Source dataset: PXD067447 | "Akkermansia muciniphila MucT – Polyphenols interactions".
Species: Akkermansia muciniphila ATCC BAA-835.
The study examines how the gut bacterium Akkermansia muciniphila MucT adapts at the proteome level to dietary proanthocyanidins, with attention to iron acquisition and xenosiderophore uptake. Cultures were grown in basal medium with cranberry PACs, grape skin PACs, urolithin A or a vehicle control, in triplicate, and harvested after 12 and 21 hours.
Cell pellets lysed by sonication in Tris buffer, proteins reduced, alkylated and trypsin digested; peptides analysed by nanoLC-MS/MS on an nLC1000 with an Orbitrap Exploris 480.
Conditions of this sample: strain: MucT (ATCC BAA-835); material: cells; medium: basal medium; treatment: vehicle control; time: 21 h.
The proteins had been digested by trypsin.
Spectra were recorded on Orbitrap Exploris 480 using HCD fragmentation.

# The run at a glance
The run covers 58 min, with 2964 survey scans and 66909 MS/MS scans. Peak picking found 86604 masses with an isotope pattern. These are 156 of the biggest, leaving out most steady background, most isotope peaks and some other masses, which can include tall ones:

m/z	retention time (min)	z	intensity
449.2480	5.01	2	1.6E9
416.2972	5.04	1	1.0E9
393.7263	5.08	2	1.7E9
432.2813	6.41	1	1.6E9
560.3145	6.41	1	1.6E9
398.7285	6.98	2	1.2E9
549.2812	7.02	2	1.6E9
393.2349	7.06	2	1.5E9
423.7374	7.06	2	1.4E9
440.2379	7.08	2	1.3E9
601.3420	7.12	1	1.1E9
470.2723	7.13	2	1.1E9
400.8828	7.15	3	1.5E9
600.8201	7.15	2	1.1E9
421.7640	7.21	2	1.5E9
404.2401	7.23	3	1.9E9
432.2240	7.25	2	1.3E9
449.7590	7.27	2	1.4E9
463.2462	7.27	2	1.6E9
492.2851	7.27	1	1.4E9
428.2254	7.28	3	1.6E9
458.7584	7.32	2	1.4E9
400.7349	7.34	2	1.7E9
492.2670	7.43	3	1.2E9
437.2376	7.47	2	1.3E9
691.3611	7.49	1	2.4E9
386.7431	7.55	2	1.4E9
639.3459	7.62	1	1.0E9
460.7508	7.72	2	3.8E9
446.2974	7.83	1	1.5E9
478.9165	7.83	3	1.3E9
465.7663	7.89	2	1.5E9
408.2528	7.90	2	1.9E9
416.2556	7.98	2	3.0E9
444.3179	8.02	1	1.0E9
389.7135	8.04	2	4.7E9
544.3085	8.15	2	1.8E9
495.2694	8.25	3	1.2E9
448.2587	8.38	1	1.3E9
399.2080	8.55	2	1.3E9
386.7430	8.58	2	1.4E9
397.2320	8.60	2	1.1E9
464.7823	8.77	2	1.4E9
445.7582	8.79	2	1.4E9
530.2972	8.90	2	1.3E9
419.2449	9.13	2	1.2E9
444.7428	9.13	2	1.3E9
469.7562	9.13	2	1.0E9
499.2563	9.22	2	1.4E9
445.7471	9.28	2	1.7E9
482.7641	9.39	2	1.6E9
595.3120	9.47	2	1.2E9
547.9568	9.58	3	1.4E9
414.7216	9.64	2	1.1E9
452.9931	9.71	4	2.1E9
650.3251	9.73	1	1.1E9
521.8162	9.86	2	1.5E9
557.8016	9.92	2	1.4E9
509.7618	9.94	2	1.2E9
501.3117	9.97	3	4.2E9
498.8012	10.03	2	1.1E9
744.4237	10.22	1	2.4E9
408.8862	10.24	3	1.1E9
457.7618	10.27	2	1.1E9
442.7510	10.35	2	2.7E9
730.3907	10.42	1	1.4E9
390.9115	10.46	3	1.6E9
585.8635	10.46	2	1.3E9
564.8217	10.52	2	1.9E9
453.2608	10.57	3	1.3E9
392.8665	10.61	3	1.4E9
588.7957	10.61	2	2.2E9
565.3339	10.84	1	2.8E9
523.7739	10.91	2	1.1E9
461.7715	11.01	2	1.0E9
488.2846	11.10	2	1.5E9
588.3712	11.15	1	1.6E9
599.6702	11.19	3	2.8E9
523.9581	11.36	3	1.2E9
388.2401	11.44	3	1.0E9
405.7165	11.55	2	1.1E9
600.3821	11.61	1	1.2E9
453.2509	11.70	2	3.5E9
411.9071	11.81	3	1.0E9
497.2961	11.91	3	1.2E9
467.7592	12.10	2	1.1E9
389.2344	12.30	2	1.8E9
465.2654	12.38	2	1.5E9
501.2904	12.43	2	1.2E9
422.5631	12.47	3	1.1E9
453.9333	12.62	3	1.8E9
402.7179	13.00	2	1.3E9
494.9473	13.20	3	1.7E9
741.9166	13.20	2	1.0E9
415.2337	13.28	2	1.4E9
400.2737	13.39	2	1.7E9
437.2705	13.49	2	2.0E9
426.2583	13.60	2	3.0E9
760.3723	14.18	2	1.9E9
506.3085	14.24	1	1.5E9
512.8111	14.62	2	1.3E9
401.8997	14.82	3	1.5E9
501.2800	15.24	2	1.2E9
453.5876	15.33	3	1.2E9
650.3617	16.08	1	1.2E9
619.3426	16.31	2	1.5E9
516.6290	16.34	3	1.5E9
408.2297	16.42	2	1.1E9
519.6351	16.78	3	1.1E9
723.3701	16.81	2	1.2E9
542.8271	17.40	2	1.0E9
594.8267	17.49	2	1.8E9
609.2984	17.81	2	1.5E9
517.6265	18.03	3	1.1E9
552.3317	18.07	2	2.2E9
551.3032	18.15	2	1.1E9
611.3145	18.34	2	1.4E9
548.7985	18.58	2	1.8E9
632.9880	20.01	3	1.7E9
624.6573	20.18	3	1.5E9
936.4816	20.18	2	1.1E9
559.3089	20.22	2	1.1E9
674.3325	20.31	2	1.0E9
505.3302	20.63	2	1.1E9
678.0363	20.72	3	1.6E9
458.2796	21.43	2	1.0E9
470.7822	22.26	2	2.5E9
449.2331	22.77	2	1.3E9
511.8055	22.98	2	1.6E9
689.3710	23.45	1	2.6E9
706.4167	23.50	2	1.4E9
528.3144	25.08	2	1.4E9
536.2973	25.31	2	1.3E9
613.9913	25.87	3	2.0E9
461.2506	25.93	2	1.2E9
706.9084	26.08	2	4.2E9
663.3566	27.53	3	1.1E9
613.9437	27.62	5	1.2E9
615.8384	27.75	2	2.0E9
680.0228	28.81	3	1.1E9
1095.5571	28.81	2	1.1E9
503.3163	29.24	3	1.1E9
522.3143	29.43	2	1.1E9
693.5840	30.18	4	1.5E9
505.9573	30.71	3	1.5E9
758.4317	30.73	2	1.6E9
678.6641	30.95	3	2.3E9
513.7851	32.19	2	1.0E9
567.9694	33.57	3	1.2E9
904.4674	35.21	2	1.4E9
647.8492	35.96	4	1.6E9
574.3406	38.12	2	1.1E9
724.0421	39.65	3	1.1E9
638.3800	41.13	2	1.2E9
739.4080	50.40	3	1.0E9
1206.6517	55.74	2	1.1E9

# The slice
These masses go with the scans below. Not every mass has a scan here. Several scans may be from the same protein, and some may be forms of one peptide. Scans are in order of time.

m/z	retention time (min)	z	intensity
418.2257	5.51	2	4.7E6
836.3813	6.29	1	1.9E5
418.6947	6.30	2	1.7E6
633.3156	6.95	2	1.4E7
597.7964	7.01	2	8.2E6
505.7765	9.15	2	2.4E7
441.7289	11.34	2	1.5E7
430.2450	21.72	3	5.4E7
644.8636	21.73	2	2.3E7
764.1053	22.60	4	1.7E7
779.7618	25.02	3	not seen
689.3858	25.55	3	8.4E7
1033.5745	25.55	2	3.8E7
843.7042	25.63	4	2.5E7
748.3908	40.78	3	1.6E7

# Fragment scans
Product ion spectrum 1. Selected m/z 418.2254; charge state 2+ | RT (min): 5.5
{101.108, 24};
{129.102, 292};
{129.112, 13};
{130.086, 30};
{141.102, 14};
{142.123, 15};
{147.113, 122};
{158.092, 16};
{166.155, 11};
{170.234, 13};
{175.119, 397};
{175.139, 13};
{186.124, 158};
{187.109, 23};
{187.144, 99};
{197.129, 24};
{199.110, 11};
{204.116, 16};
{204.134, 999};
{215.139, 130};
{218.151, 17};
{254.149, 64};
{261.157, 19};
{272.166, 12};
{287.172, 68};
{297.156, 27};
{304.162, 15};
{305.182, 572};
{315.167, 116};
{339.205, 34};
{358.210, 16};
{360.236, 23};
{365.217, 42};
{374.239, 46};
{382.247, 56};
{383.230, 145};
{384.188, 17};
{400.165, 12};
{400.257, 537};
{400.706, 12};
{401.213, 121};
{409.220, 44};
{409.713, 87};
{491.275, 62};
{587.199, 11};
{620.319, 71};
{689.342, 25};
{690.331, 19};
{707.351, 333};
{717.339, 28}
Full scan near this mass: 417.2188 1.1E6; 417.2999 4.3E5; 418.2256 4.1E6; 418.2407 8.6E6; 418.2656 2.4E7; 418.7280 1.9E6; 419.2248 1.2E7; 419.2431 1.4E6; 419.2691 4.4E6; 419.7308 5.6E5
Top hit: KSEMGKR
Assignment confidence: near certain
From: Uncharacterized protein (Amuc_1455, B2UL04)
Annotated peaks: y1 at 175.119; y3 at 360.236; y4 at 491.275; y5 at 620.319; y6 at 707.351; y1-NH3 at 158.092; y6-H2O at 689.342; y6-NH3 at 690.331; b2-NH3 at 199.110; a1 at 101.108; prec-H2O(2+) at 409.220; prec-NH3(2+) at 409.713; Imm-R at 129.112

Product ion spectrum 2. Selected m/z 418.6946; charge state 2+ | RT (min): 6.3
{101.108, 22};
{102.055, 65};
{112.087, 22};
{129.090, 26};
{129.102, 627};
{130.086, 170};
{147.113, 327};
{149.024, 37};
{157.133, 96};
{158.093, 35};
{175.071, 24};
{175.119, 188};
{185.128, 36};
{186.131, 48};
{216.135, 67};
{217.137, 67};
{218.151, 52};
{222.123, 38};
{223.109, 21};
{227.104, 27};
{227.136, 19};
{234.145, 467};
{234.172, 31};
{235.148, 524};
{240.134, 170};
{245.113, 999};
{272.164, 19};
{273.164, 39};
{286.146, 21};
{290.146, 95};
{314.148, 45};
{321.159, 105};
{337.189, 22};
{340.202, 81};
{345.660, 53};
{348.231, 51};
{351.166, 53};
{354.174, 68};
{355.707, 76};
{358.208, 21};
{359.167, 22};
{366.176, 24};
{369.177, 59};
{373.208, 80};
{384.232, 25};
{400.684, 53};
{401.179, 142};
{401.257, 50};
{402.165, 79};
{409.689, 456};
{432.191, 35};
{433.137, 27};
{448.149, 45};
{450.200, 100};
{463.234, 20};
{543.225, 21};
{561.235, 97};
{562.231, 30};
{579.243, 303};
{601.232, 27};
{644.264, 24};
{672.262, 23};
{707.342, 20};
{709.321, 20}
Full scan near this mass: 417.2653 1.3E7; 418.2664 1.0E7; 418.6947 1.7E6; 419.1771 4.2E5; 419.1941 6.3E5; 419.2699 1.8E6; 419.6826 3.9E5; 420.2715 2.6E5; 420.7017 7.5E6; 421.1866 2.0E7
Top hit: EKEECAK
Assignment confidence: near certain
From: Protein GrpE (grpE, B2UL08)
Annotated peaks: y1 at 147.113; y2 at 218.151; y3 at 321.159; y4 at 450.200; y5 at 579.243; y6 at 707.342; y6(2+) at 354.174; y1-H2O at 129.102; y1-NH3 at 130.086; y4-H2O at 432.191; y5-H2O at 561.235; y6-NH3(2+) at 345.660; b2-H2O at 240.134; b3-H2O at 369.177; b5-H2O at 601.232; b6-H2O at 672.262; a1 at 102.055; prec-H2O(2+) at 409.689; EECA internal at 433.137; Imm-K at 101.108

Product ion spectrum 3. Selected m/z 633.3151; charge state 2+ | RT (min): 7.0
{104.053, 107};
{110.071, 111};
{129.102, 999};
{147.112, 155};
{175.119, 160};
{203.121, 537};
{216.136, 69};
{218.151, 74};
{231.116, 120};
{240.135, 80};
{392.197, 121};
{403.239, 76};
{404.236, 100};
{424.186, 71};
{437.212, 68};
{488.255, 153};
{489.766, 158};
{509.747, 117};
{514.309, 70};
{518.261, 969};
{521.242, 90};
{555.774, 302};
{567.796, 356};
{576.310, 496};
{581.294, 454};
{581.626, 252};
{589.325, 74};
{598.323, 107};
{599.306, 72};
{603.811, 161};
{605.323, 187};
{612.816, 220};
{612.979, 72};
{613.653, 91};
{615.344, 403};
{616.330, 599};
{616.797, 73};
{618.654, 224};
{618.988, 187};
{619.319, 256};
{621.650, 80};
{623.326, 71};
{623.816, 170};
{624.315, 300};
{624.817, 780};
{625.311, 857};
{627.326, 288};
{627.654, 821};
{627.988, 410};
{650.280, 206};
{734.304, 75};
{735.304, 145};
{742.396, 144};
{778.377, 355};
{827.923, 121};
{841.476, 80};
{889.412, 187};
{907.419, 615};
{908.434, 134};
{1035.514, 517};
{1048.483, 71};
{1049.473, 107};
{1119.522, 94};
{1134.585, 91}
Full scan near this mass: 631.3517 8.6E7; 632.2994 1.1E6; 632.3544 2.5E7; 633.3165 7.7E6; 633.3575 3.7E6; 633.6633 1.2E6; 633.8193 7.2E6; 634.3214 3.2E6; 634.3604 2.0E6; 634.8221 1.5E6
Top hit: MVKEKEEC(pam)AK
Assignment confidence: very likely
From: Protein GrpE (grpE, B2UL08)
Annotated peaks: y1 at 147.112; y2 at 218.151; y3 at 392.197; y4 at 521.242; y5 at 650.280; y6 at 778.377; y7 at 907.419; y8 at 1035.514; y8(2+) at 518.261; y9 at 1134.585; y9(2+) at 567.796; b2 at 231.116; b4 at 488.255; b8 at 1048.483; b9 at 1119.522; y1-H2O at 129.102; y7-H2O at 889.412; y8-NH3(2+) at 509.747; a2 at 203.121; prec-H2O(2+) at 624.315; Imm-M at 104.053

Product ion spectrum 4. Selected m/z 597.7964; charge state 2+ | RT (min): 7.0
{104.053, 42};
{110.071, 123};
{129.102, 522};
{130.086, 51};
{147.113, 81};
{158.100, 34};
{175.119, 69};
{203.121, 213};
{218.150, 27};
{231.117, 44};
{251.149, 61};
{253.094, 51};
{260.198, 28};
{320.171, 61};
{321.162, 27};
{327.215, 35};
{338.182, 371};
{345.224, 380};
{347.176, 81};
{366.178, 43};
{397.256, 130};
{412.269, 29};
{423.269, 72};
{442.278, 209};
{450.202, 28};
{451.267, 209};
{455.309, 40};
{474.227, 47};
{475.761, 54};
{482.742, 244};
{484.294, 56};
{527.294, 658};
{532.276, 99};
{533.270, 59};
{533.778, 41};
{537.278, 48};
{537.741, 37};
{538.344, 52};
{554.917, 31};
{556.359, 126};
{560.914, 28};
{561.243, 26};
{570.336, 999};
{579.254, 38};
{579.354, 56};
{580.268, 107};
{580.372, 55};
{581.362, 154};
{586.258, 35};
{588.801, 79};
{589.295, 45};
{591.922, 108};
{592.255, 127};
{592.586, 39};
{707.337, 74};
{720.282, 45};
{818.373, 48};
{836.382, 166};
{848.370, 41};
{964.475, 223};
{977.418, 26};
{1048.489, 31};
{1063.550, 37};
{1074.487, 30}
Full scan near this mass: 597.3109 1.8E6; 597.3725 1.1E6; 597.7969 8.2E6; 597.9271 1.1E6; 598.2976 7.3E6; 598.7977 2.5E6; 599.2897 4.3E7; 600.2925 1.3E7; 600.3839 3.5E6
Relative to scan 3, the neutral mass is about 71.04 Da lighter. Recurring here: scan 3's b2, y1 and y2. Shifted by that mass: scan 3's b9 to 1048.489, y3 to 321.162, y4 to 450.202, y5 to 579.254, y6 to 707.337.
Top hit: MVKEKEECAK
Assignment confidence: near certain
From: Protein GrpE (grpE, B2UL08)
Annotated peaks: y1 at 147.113; y2 at 218.150; y3 at 321.162; y4 at 450.202; y5 at 579.254; y6 at 707.337; y7 at 836.382; y8 at 964.475; y8(2+) at 482.742; y9 at 1063.550; y9(2+) at 532.276; b2 at 231.117; b9 at 1048.489; y1-H2O at 129.102; y1-NH3 at 130.086; y5-H2O at 561.243; y7-H2O at 818.373; y8-NH3(2+) at 474.227; a2 at 203.121; prec-H2O(2+) at 588.801; Imm-M at 104.053

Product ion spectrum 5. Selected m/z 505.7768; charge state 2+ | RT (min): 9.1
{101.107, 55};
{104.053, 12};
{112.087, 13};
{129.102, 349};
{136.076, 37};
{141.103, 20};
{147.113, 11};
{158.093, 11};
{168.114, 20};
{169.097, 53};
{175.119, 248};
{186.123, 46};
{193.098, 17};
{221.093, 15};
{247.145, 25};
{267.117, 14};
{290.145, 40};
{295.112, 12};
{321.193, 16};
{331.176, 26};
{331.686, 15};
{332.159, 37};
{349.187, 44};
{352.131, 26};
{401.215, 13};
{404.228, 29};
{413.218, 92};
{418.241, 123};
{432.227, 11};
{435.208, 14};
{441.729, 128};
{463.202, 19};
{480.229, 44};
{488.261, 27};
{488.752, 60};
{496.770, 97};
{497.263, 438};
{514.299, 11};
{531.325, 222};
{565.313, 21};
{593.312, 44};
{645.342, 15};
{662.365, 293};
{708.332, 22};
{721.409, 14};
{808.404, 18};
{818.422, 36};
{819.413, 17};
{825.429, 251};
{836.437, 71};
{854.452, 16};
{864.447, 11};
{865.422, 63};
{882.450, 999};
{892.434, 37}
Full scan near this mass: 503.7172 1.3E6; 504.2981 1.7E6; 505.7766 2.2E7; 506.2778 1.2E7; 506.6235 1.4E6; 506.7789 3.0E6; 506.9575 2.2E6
Top hit: KGYMLKDR
Assignment confidence: near certain
From: Protein GrpE (grpE, B2UL08)
Annotated peaks: y1 at 175.119; y2 at 290.145; y3 at 418.241; y4 at 531.325; y5 at 662.365; y5(2+) at 331.686; y6 at 825.429; y6(2+) at 413.218; y7 at 882.450; y7(2+) at 441.729; b2 at 186.123; b3 at 349.187; b4 at 480.229; b5 at 593.312; b6 at 721.409; b7 at 836.437; y1-NH3 at 158.093; y3-NH3 at 401.215; y4-NH3 at 514.299; y5-NH3 at 645.342; y6-NH3 at 808.404; y7-H2O at 864.447; y7-NH3 at 865.422; b2-H2O at 168.114; b2-NH3 at 169.097; b3-H2O at 331.176; b3-NH3 at 332.159; b4-NH3 at 463.202; b7-H2O at 818.422; b7-NH3 at 819.413; a1 at 101.107; a3 at 321.193; a5 at 565.313; prec-H2O(2+) at 496.770; prec-NH3(2+) at 497.263; GY-CO internal at 193.098; GY internal at 221.093; YM-CO internal at 267.117; YM internal at 295.112; GYM internal at 352.131; Imm-M at 104.053; Imm-R-NH3 at 112.087; Imm-Y at 136.076

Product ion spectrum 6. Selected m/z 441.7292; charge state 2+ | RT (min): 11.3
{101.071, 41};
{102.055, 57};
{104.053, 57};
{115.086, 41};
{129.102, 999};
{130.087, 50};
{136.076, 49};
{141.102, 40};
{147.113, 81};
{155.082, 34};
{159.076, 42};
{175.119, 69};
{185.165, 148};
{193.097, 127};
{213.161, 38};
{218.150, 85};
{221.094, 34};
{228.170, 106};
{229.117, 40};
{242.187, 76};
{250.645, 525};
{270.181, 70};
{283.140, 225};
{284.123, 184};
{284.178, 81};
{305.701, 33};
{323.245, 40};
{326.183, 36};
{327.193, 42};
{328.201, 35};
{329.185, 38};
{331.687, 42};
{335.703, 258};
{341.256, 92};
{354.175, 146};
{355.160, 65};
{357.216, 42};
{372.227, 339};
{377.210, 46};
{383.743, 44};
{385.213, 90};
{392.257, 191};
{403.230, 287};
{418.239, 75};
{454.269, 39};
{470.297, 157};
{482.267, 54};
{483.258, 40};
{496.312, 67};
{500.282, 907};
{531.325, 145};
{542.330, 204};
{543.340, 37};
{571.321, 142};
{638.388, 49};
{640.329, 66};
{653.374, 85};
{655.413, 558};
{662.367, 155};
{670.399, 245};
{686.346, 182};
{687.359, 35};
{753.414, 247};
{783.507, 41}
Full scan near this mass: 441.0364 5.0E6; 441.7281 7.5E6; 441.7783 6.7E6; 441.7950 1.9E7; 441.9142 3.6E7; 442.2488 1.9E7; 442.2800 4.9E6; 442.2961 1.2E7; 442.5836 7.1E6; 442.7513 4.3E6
Compared with scan 5, this peptide measures about 128.10 Da lighter. Shared peaks include that scan's y1, y3, y4, y5 and y5(2+). Moved by the same mass: scan 5's b3 to 221.094 (b2 here).
Top hit: GYMLKDR
Assignment confidence: very likely
From: Protein GrpE (grpE, B2UL08)
Annotated peaks: y1 at 175.119; y3 at 418.239; y4 at 531.325; y5 at 662.367; y5(2+) at 331.687; b2 at 221.094; a2 at 193.097; Imm-M at 104.053; Imm-Y at 136.076
Another precursor seems to contribute: LKVEPADAPGQAK [z=3] - y1 at 147.113; y2 at 218.150; b2 at 242.187; b3 at 341.256; y4 at 403.230; b4 at 470.297; y5 at 500.282; y6 at 571.321; b6 at 638.388; y7 at 686.346; b7 at 753.414

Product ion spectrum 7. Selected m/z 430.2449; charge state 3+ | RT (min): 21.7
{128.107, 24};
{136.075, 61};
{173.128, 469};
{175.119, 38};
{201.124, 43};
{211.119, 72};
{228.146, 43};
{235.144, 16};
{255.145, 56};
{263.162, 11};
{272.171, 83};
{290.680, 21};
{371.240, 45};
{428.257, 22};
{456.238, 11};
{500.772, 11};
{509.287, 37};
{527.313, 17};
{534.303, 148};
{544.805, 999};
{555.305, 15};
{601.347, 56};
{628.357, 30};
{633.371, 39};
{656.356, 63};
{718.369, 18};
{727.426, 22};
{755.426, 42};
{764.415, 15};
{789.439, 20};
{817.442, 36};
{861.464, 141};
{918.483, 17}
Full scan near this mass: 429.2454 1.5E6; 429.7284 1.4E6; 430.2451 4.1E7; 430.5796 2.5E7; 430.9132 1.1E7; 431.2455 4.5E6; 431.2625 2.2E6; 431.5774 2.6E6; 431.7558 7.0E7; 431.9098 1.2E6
Top hit: SIARPMVYVPR
Assignment confidence: near certain
From: Uncharacterized protein (Amuc_1455, B2UL04)
Annotated peaks: y1 at 175.119; y2 at 272.171; y3 at 371.240; y4 at 534.303; y5 at 633.371; y6 at 764.415; y7 at 861.464; y9(2+) at 544.805; y10(2+) at 601.347; b2 at 201.124; b4 at 428.257; b5(2+) at 263.162; b6 at 656.356; b7 at 755.426; b8 at 918.483; b9(2+) at 509.287; y2-NH3 at 255.145; b9-NH3(2+) at 500.772; a2 at 173.128; a6 at 628.357; a7 at 727.426; AR internal at 228.146; ARPM internal at 456.238; Imm-Y at 136.075

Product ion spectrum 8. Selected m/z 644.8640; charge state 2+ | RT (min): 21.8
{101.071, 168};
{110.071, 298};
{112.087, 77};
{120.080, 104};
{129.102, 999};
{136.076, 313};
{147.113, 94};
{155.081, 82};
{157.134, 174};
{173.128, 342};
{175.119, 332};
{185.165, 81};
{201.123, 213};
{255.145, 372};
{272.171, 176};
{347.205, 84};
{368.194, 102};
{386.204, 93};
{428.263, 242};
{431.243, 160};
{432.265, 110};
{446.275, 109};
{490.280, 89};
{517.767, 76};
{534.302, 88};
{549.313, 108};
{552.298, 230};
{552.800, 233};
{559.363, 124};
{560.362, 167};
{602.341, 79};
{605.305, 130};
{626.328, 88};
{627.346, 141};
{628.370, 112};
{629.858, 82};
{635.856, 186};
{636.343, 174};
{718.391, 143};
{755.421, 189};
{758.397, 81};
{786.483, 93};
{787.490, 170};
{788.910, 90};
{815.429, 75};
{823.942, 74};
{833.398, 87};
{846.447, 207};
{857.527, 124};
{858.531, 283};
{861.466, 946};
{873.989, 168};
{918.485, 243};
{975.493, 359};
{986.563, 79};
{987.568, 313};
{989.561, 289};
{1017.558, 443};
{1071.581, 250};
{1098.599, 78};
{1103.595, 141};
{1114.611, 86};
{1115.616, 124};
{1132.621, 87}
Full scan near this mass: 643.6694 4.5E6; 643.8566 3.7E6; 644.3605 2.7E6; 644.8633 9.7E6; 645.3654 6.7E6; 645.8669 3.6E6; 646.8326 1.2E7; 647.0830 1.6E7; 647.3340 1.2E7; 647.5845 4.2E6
The same neutral mass as scan 7, at another charge and at about the same time. Recurring here: scan 7's b2, b4, b7, b8, y1, y2, y4 and y7.
Top hit: SIARPMVYVPR
Assignment confidence: near certain
From: Uncharacterized protein (Amuc_1455, B2UL04)
Annotated peaks: y1 at 175.119; y2 at 272.171; y4 at 534.302; y7 at 861.466; y7(2+) at 431.243; b2 at 201.123; b4 at 428.263; b7 at 755.421; b8 at 918.485; b9 at 1017.558; b10 at 1114.611; y2-NH3 at 255.145; y9-NH3 at 1071.581; a2 at 173.128; a9 at 989.561; prec-H2O(2+) at 635.856; prec-NH3(2+) at 636.343; Imm-R-NH3 at 112.087; Imm-Y at 136.076
Another precursor seems to contribute: ATQEANILVTAR [z=2] - y3 at 347.205; y4 at 446.275; y7 at 786.483; y9 at 986.563

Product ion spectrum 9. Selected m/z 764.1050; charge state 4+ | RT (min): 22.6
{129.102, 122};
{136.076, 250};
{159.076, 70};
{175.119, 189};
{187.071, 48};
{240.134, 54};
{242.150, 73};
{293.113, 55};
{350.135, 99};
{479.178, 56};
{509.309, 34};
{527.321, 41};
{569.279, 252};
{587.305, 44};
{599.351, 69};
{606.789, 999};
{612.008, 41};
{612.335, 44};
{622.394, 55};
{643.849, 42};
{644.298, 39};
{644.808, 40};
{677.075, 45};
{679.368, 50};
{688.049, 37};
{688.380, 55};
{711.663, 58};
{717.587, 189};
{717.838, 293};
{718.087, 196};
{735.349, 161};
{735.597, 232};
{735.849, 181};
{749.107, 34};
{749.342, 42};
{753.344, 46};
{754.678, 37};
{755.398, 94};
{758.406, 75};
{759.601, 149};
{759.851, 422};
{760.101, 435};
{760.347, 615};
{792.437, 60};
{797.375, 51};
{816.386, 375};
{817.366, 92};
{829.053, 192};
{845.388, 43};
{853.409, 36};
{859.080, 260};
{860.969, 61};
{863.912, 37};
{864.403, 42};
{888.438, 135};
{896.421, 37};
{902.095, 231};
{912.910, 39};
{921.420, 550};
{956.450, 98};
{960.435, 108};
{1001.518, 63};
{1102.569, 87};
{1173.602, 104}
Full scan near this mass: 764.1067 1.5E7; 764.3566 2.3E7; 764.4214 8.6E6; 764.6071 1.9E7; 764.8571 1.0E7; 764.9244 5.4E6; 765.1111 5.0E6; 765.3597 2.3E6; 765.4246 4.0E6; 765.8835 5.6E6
Top hit: unknown

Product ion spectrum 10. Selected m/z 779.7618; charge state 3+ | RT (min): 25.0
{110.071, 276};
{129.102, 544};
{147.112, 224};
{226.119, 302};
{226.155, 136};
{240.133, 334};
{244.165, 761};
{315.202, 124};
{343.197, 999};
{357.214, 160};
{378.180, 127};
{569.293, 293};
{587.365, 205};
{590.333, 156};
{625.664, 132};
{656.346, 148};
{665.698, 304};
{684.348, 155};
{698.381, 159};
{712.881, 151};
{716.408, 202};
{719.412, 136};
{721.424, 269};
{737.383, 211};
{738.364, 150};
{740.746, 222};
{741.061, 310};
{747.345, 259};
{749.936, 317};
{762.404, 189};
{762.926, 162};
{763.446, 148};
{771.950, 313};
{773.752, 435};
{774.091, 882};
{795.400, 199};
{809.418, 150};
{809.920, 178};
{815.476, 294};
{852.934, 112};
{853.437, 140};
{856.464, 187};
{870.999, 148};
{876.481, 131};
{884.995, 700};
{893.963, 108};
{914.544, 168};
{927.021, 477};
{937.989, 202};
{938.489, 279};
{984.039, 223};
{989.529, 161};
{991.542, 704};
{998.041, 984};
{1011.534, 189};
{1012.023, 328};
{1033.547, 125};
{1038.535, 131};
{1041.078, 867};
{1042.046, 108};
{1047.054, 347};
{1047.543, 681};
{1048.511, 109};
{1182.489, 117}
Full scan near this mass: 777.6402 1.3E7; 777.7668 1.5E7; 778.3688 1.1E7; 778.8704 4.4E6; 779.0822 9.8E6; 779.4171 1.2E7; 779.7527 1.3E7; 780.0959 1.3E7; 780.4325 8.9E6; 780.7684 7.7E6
Top hit: DRLLRPANVVVAHTPEPEPQV
Assignment confidence: toss-up
From: Protein GrpE (grpE, B2UL08), if the peptide is right
Annotated peaks: y3 at 343.197; y5 at 569.293; b13(2+) at 721.424; b14(2+) at 771.950; b16(2+) at 884.995; b18(2+) at 998.041; b16-NH3(2+) at 876.481; b18-NH3(2+) at 989.529; prec-H2O(3+) at 773.752; prec-NH3(3+) at 774.091; Imm-H at 110.071

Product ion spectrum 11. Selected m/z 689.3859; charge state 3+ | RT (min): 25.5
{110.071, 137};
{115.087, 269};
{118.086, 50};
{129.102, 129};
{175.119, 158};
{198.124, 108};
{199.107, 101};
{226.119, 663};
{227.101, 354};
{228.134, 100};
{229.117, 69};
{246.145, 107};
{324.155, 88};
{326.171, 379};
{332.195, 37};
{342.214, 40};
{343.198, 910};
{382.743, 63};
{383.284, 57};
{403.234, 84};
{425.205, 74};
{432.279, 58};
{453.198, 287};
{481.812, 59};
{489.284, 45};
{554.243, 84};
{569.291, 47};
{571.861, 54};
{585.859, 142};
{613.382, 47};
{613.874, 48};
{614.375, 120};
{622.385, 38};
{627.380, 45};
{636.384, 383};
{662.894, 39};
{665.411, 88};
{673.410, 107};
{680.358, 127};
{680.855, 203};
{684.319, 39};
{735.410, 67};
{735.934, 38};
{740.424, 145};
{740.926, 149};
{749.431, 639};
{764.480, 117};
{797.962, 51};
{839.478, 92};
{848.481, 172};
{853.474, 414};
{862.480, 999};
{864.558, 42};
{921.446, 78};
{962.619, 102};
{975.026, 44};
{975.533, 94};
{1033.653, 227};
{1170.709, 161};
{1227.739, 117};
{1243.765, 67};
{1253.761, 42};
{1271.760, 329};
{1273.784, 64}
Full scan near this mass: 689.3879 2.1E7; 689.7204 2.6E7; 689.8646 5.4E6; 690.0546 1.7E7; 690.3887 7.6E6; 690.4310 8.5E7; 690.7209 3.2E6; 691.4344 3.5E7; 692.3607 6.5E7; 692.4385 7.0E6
Top hit: LLRPANVVVAHTPEPEPQV
Assignment confidence: near certain
From: Protein GrpE (grpE, B2UL08)
Annotated peaks: y1 at 118.086; y2 at 246.145; y3 at 343.198; y5 at 569.291; b6 at 665.411; b7 at 764.480; b7(2+) at 382.743; b8(2+) at 432.279; b9 at 962.619; b9(2+) at 481.812; b10 at 1033.653; b11 at 1170.709; b11(2+) at 585.859; b12 at 1271.760; b12(2+) at 636.384; b14(2+) at 749.431; b15(2+) at 797.962; b16(2+) at 862.480; b18(2+) at 975.026; y2-H2O at 228.134; y2-NH3 at 229.117; y3-NH3 at 326.171; b12-H2O at 1253.761; b12-H2O(2+) at 627.380; b14-H2O(2+) at 740.424; b14-NH3(2+) at 740.926; b16-H2O(2+) at 853.474; a12 at 1243.765; PQ-CO internal at 198.124; TP internal at 199.107; PQ internal at 226.119; PE internal at 227.101; PEP internal at 324.155; TPEP internal at 425.205; PEPE internal at 453.198; Imm-H at 110.071; b18(2+) isotope at 975.533

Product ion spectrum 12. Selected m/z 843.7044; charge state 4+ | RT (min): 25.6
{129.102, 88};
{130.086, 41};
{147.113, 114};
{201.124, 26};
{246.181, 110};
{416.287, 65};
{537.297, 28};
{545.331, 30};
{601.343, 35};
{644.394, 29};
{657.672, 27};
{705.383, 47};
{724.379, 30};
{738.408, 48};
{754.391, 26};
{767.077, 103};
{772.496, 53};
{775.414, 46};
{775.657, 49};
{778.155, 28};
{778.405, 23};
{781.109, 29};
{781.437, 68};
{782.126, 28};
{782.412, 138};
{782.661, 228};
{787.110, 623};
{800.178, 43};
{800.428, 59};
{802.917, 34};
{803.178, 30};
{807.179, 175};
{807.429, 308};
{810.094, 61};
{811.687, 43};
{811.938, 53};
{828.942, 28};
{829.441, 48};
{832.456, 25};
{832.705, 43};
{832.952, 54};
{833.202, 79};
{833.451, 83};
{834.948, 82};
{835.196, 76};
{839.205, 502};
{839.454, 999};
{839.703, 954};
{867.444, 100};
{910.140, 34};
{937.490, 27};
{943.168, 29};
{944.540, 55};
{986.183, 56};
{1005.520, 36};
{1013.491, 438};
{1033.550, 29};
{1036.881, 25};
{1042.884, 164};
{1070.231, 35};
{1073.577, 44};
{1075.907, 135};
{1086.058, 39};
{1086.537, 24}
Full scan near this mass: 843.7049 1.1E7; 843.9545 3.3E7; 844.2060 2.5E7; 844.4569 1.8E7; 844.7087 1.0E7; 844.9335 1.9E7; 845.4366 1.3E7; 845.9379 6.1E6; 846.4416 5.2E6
Top hit: AYEISNVARVLQLNLWQGDKEKSPVPNFR
Assignment confidence: toss-up
From: alpha-L-fucosidase (Amuc_0146, B2ULU6), if the peptide is right
Annotated peaks: y8 at 944.540; y9 at 1073.577; y9(2+) at 537.297; y10(2+) at 601.343; b19(2+) at 1086.058; b20(3+) at 767.077; b21(3+) at 810.094; y17-H2O(2+) at 1005.520; b10-NH3 at 1086.537; prec-H2O(4+) at 839.205; prec-NH3(4+) at 839.454; prec-NH3(4+) isotope at 839.703

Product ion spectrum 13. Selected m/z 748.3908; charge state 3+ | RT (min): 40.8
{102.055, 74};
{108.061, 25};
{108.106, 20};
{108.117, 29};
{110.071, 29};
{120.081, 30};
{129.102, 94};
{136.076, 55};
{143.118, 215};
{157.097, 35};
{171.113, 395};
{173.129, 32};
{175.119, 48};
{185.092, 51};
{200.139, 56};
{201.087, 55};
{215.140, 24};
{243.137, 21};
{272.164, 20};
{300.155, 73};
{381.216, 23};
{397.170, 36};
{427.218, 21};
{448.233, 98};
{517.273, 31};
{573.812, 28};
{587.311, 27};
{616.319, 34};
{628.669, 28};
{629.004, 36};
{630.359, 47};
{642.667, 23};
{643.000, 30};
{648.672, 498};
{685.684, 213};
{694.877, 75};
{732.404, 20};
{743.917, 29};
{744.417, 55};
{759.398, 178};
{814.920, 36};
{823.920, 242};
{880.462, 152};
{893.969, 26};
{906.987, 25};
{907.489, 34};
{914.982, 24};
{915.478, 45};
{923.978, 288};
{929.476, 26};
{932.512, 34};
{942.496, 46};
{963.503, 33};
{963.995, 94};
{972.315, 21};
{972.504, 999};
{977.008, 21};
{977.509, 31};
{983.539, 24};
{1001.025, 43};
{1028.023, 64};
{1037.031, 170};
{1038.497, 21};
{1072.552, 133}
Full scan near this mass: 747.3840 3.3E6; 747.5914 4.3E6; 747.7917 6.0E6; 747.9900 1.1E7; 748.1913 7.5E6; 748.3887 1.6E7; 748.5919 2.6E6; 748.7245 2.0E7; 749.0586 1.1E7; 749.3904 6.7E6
Top hit: VAEPSLEEELLKWRDAAMR
Assignment confidence: near certain
From: Protein GrpE (grpE, B2UL08)
Annotated peaks: y1 at 175.119; y4 at 448.233; y8(2+) at 517.273; y9(2+) at 573.812; y10(2+) at 630.359; y11(2+) at 694.877; y12(2+) at 759.398; y13(2+) at 823.920; y14(2+) at 880.462; y15(2+) at 923.978; y16(2+) at 972.504; y16(3+) at 648.672; y17(2+) at 1037.031; y18(2+) at 1072.552; b2 at 171.113; b3 at 300.155; y13-H2O(2+) at 814.920; y16-H2O(2+) at 963.503; y16-NH3(2+) at 963.995; y17-H2O(2+) at 1028.023; a2 at 143.118; a3 at 272.164; PS-CO internal at 157.097; PS internal at 185.092; AE internal at 201.087; EPSL internal at 427.218; Imm-E at 102.055

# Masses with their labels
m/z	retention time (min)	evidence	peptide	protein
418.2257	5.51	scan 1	KSEMGKR	Uncharacterized protein (B2UL04)
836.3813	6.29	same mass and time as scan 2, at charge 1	EKEECAK	grpE
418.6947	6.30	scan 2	EKEECAK	grpE
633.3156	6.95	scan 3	MVKEKEEC(pam)AK	grpE
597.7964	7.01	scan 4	MVKEKEECAK	grpE
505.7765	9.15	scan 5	KGYMLKDR	grpE
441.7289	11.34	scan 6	GYMLKDR	grpE
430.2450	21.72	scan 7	SIARPMVYVPR	Uncharacterized protein (B2UL04)
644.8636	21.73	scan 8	SIARPMVYVPR	Uncharacterized protein (B2UL04)
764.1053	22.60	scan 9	unassigned	-
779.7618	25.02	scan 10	DRLLRPANVVVAHTPEPEPQV (uncertain)	grpE, if the peptide is right
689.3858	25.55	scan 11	LLRPANVVVAHTPEPEPQV	grpE
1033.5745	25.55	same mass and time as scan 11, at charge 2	LLRPANVVVAHTPEPEPQV	grpE
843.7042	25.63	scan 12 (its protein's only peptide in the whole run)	AYEISNVARVLQLNLWQGDKEKSPVPNFR (uncertain)	alpha-L-fucosidase (B2ULU6), if the peptide is right (rests on one peptide)
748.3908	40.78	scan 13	VAEPSLEEELLKWRDAAMR	grpE

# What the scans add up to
- Scans 1, 7 and 8: 2 peptides of Uncharacterized protein (Amuc_1455, B2UL04). These scans cover residues 255-272 of its 337 residues.
- Scans 2, 3, 4, 5, 6, 11 and 13: 6 peptides of Protein GrpE (grpE, B2UL08). These scans cover residues 30-48, 60-69 and 158-184 of its 184 residues. Scan 10 may belong here too.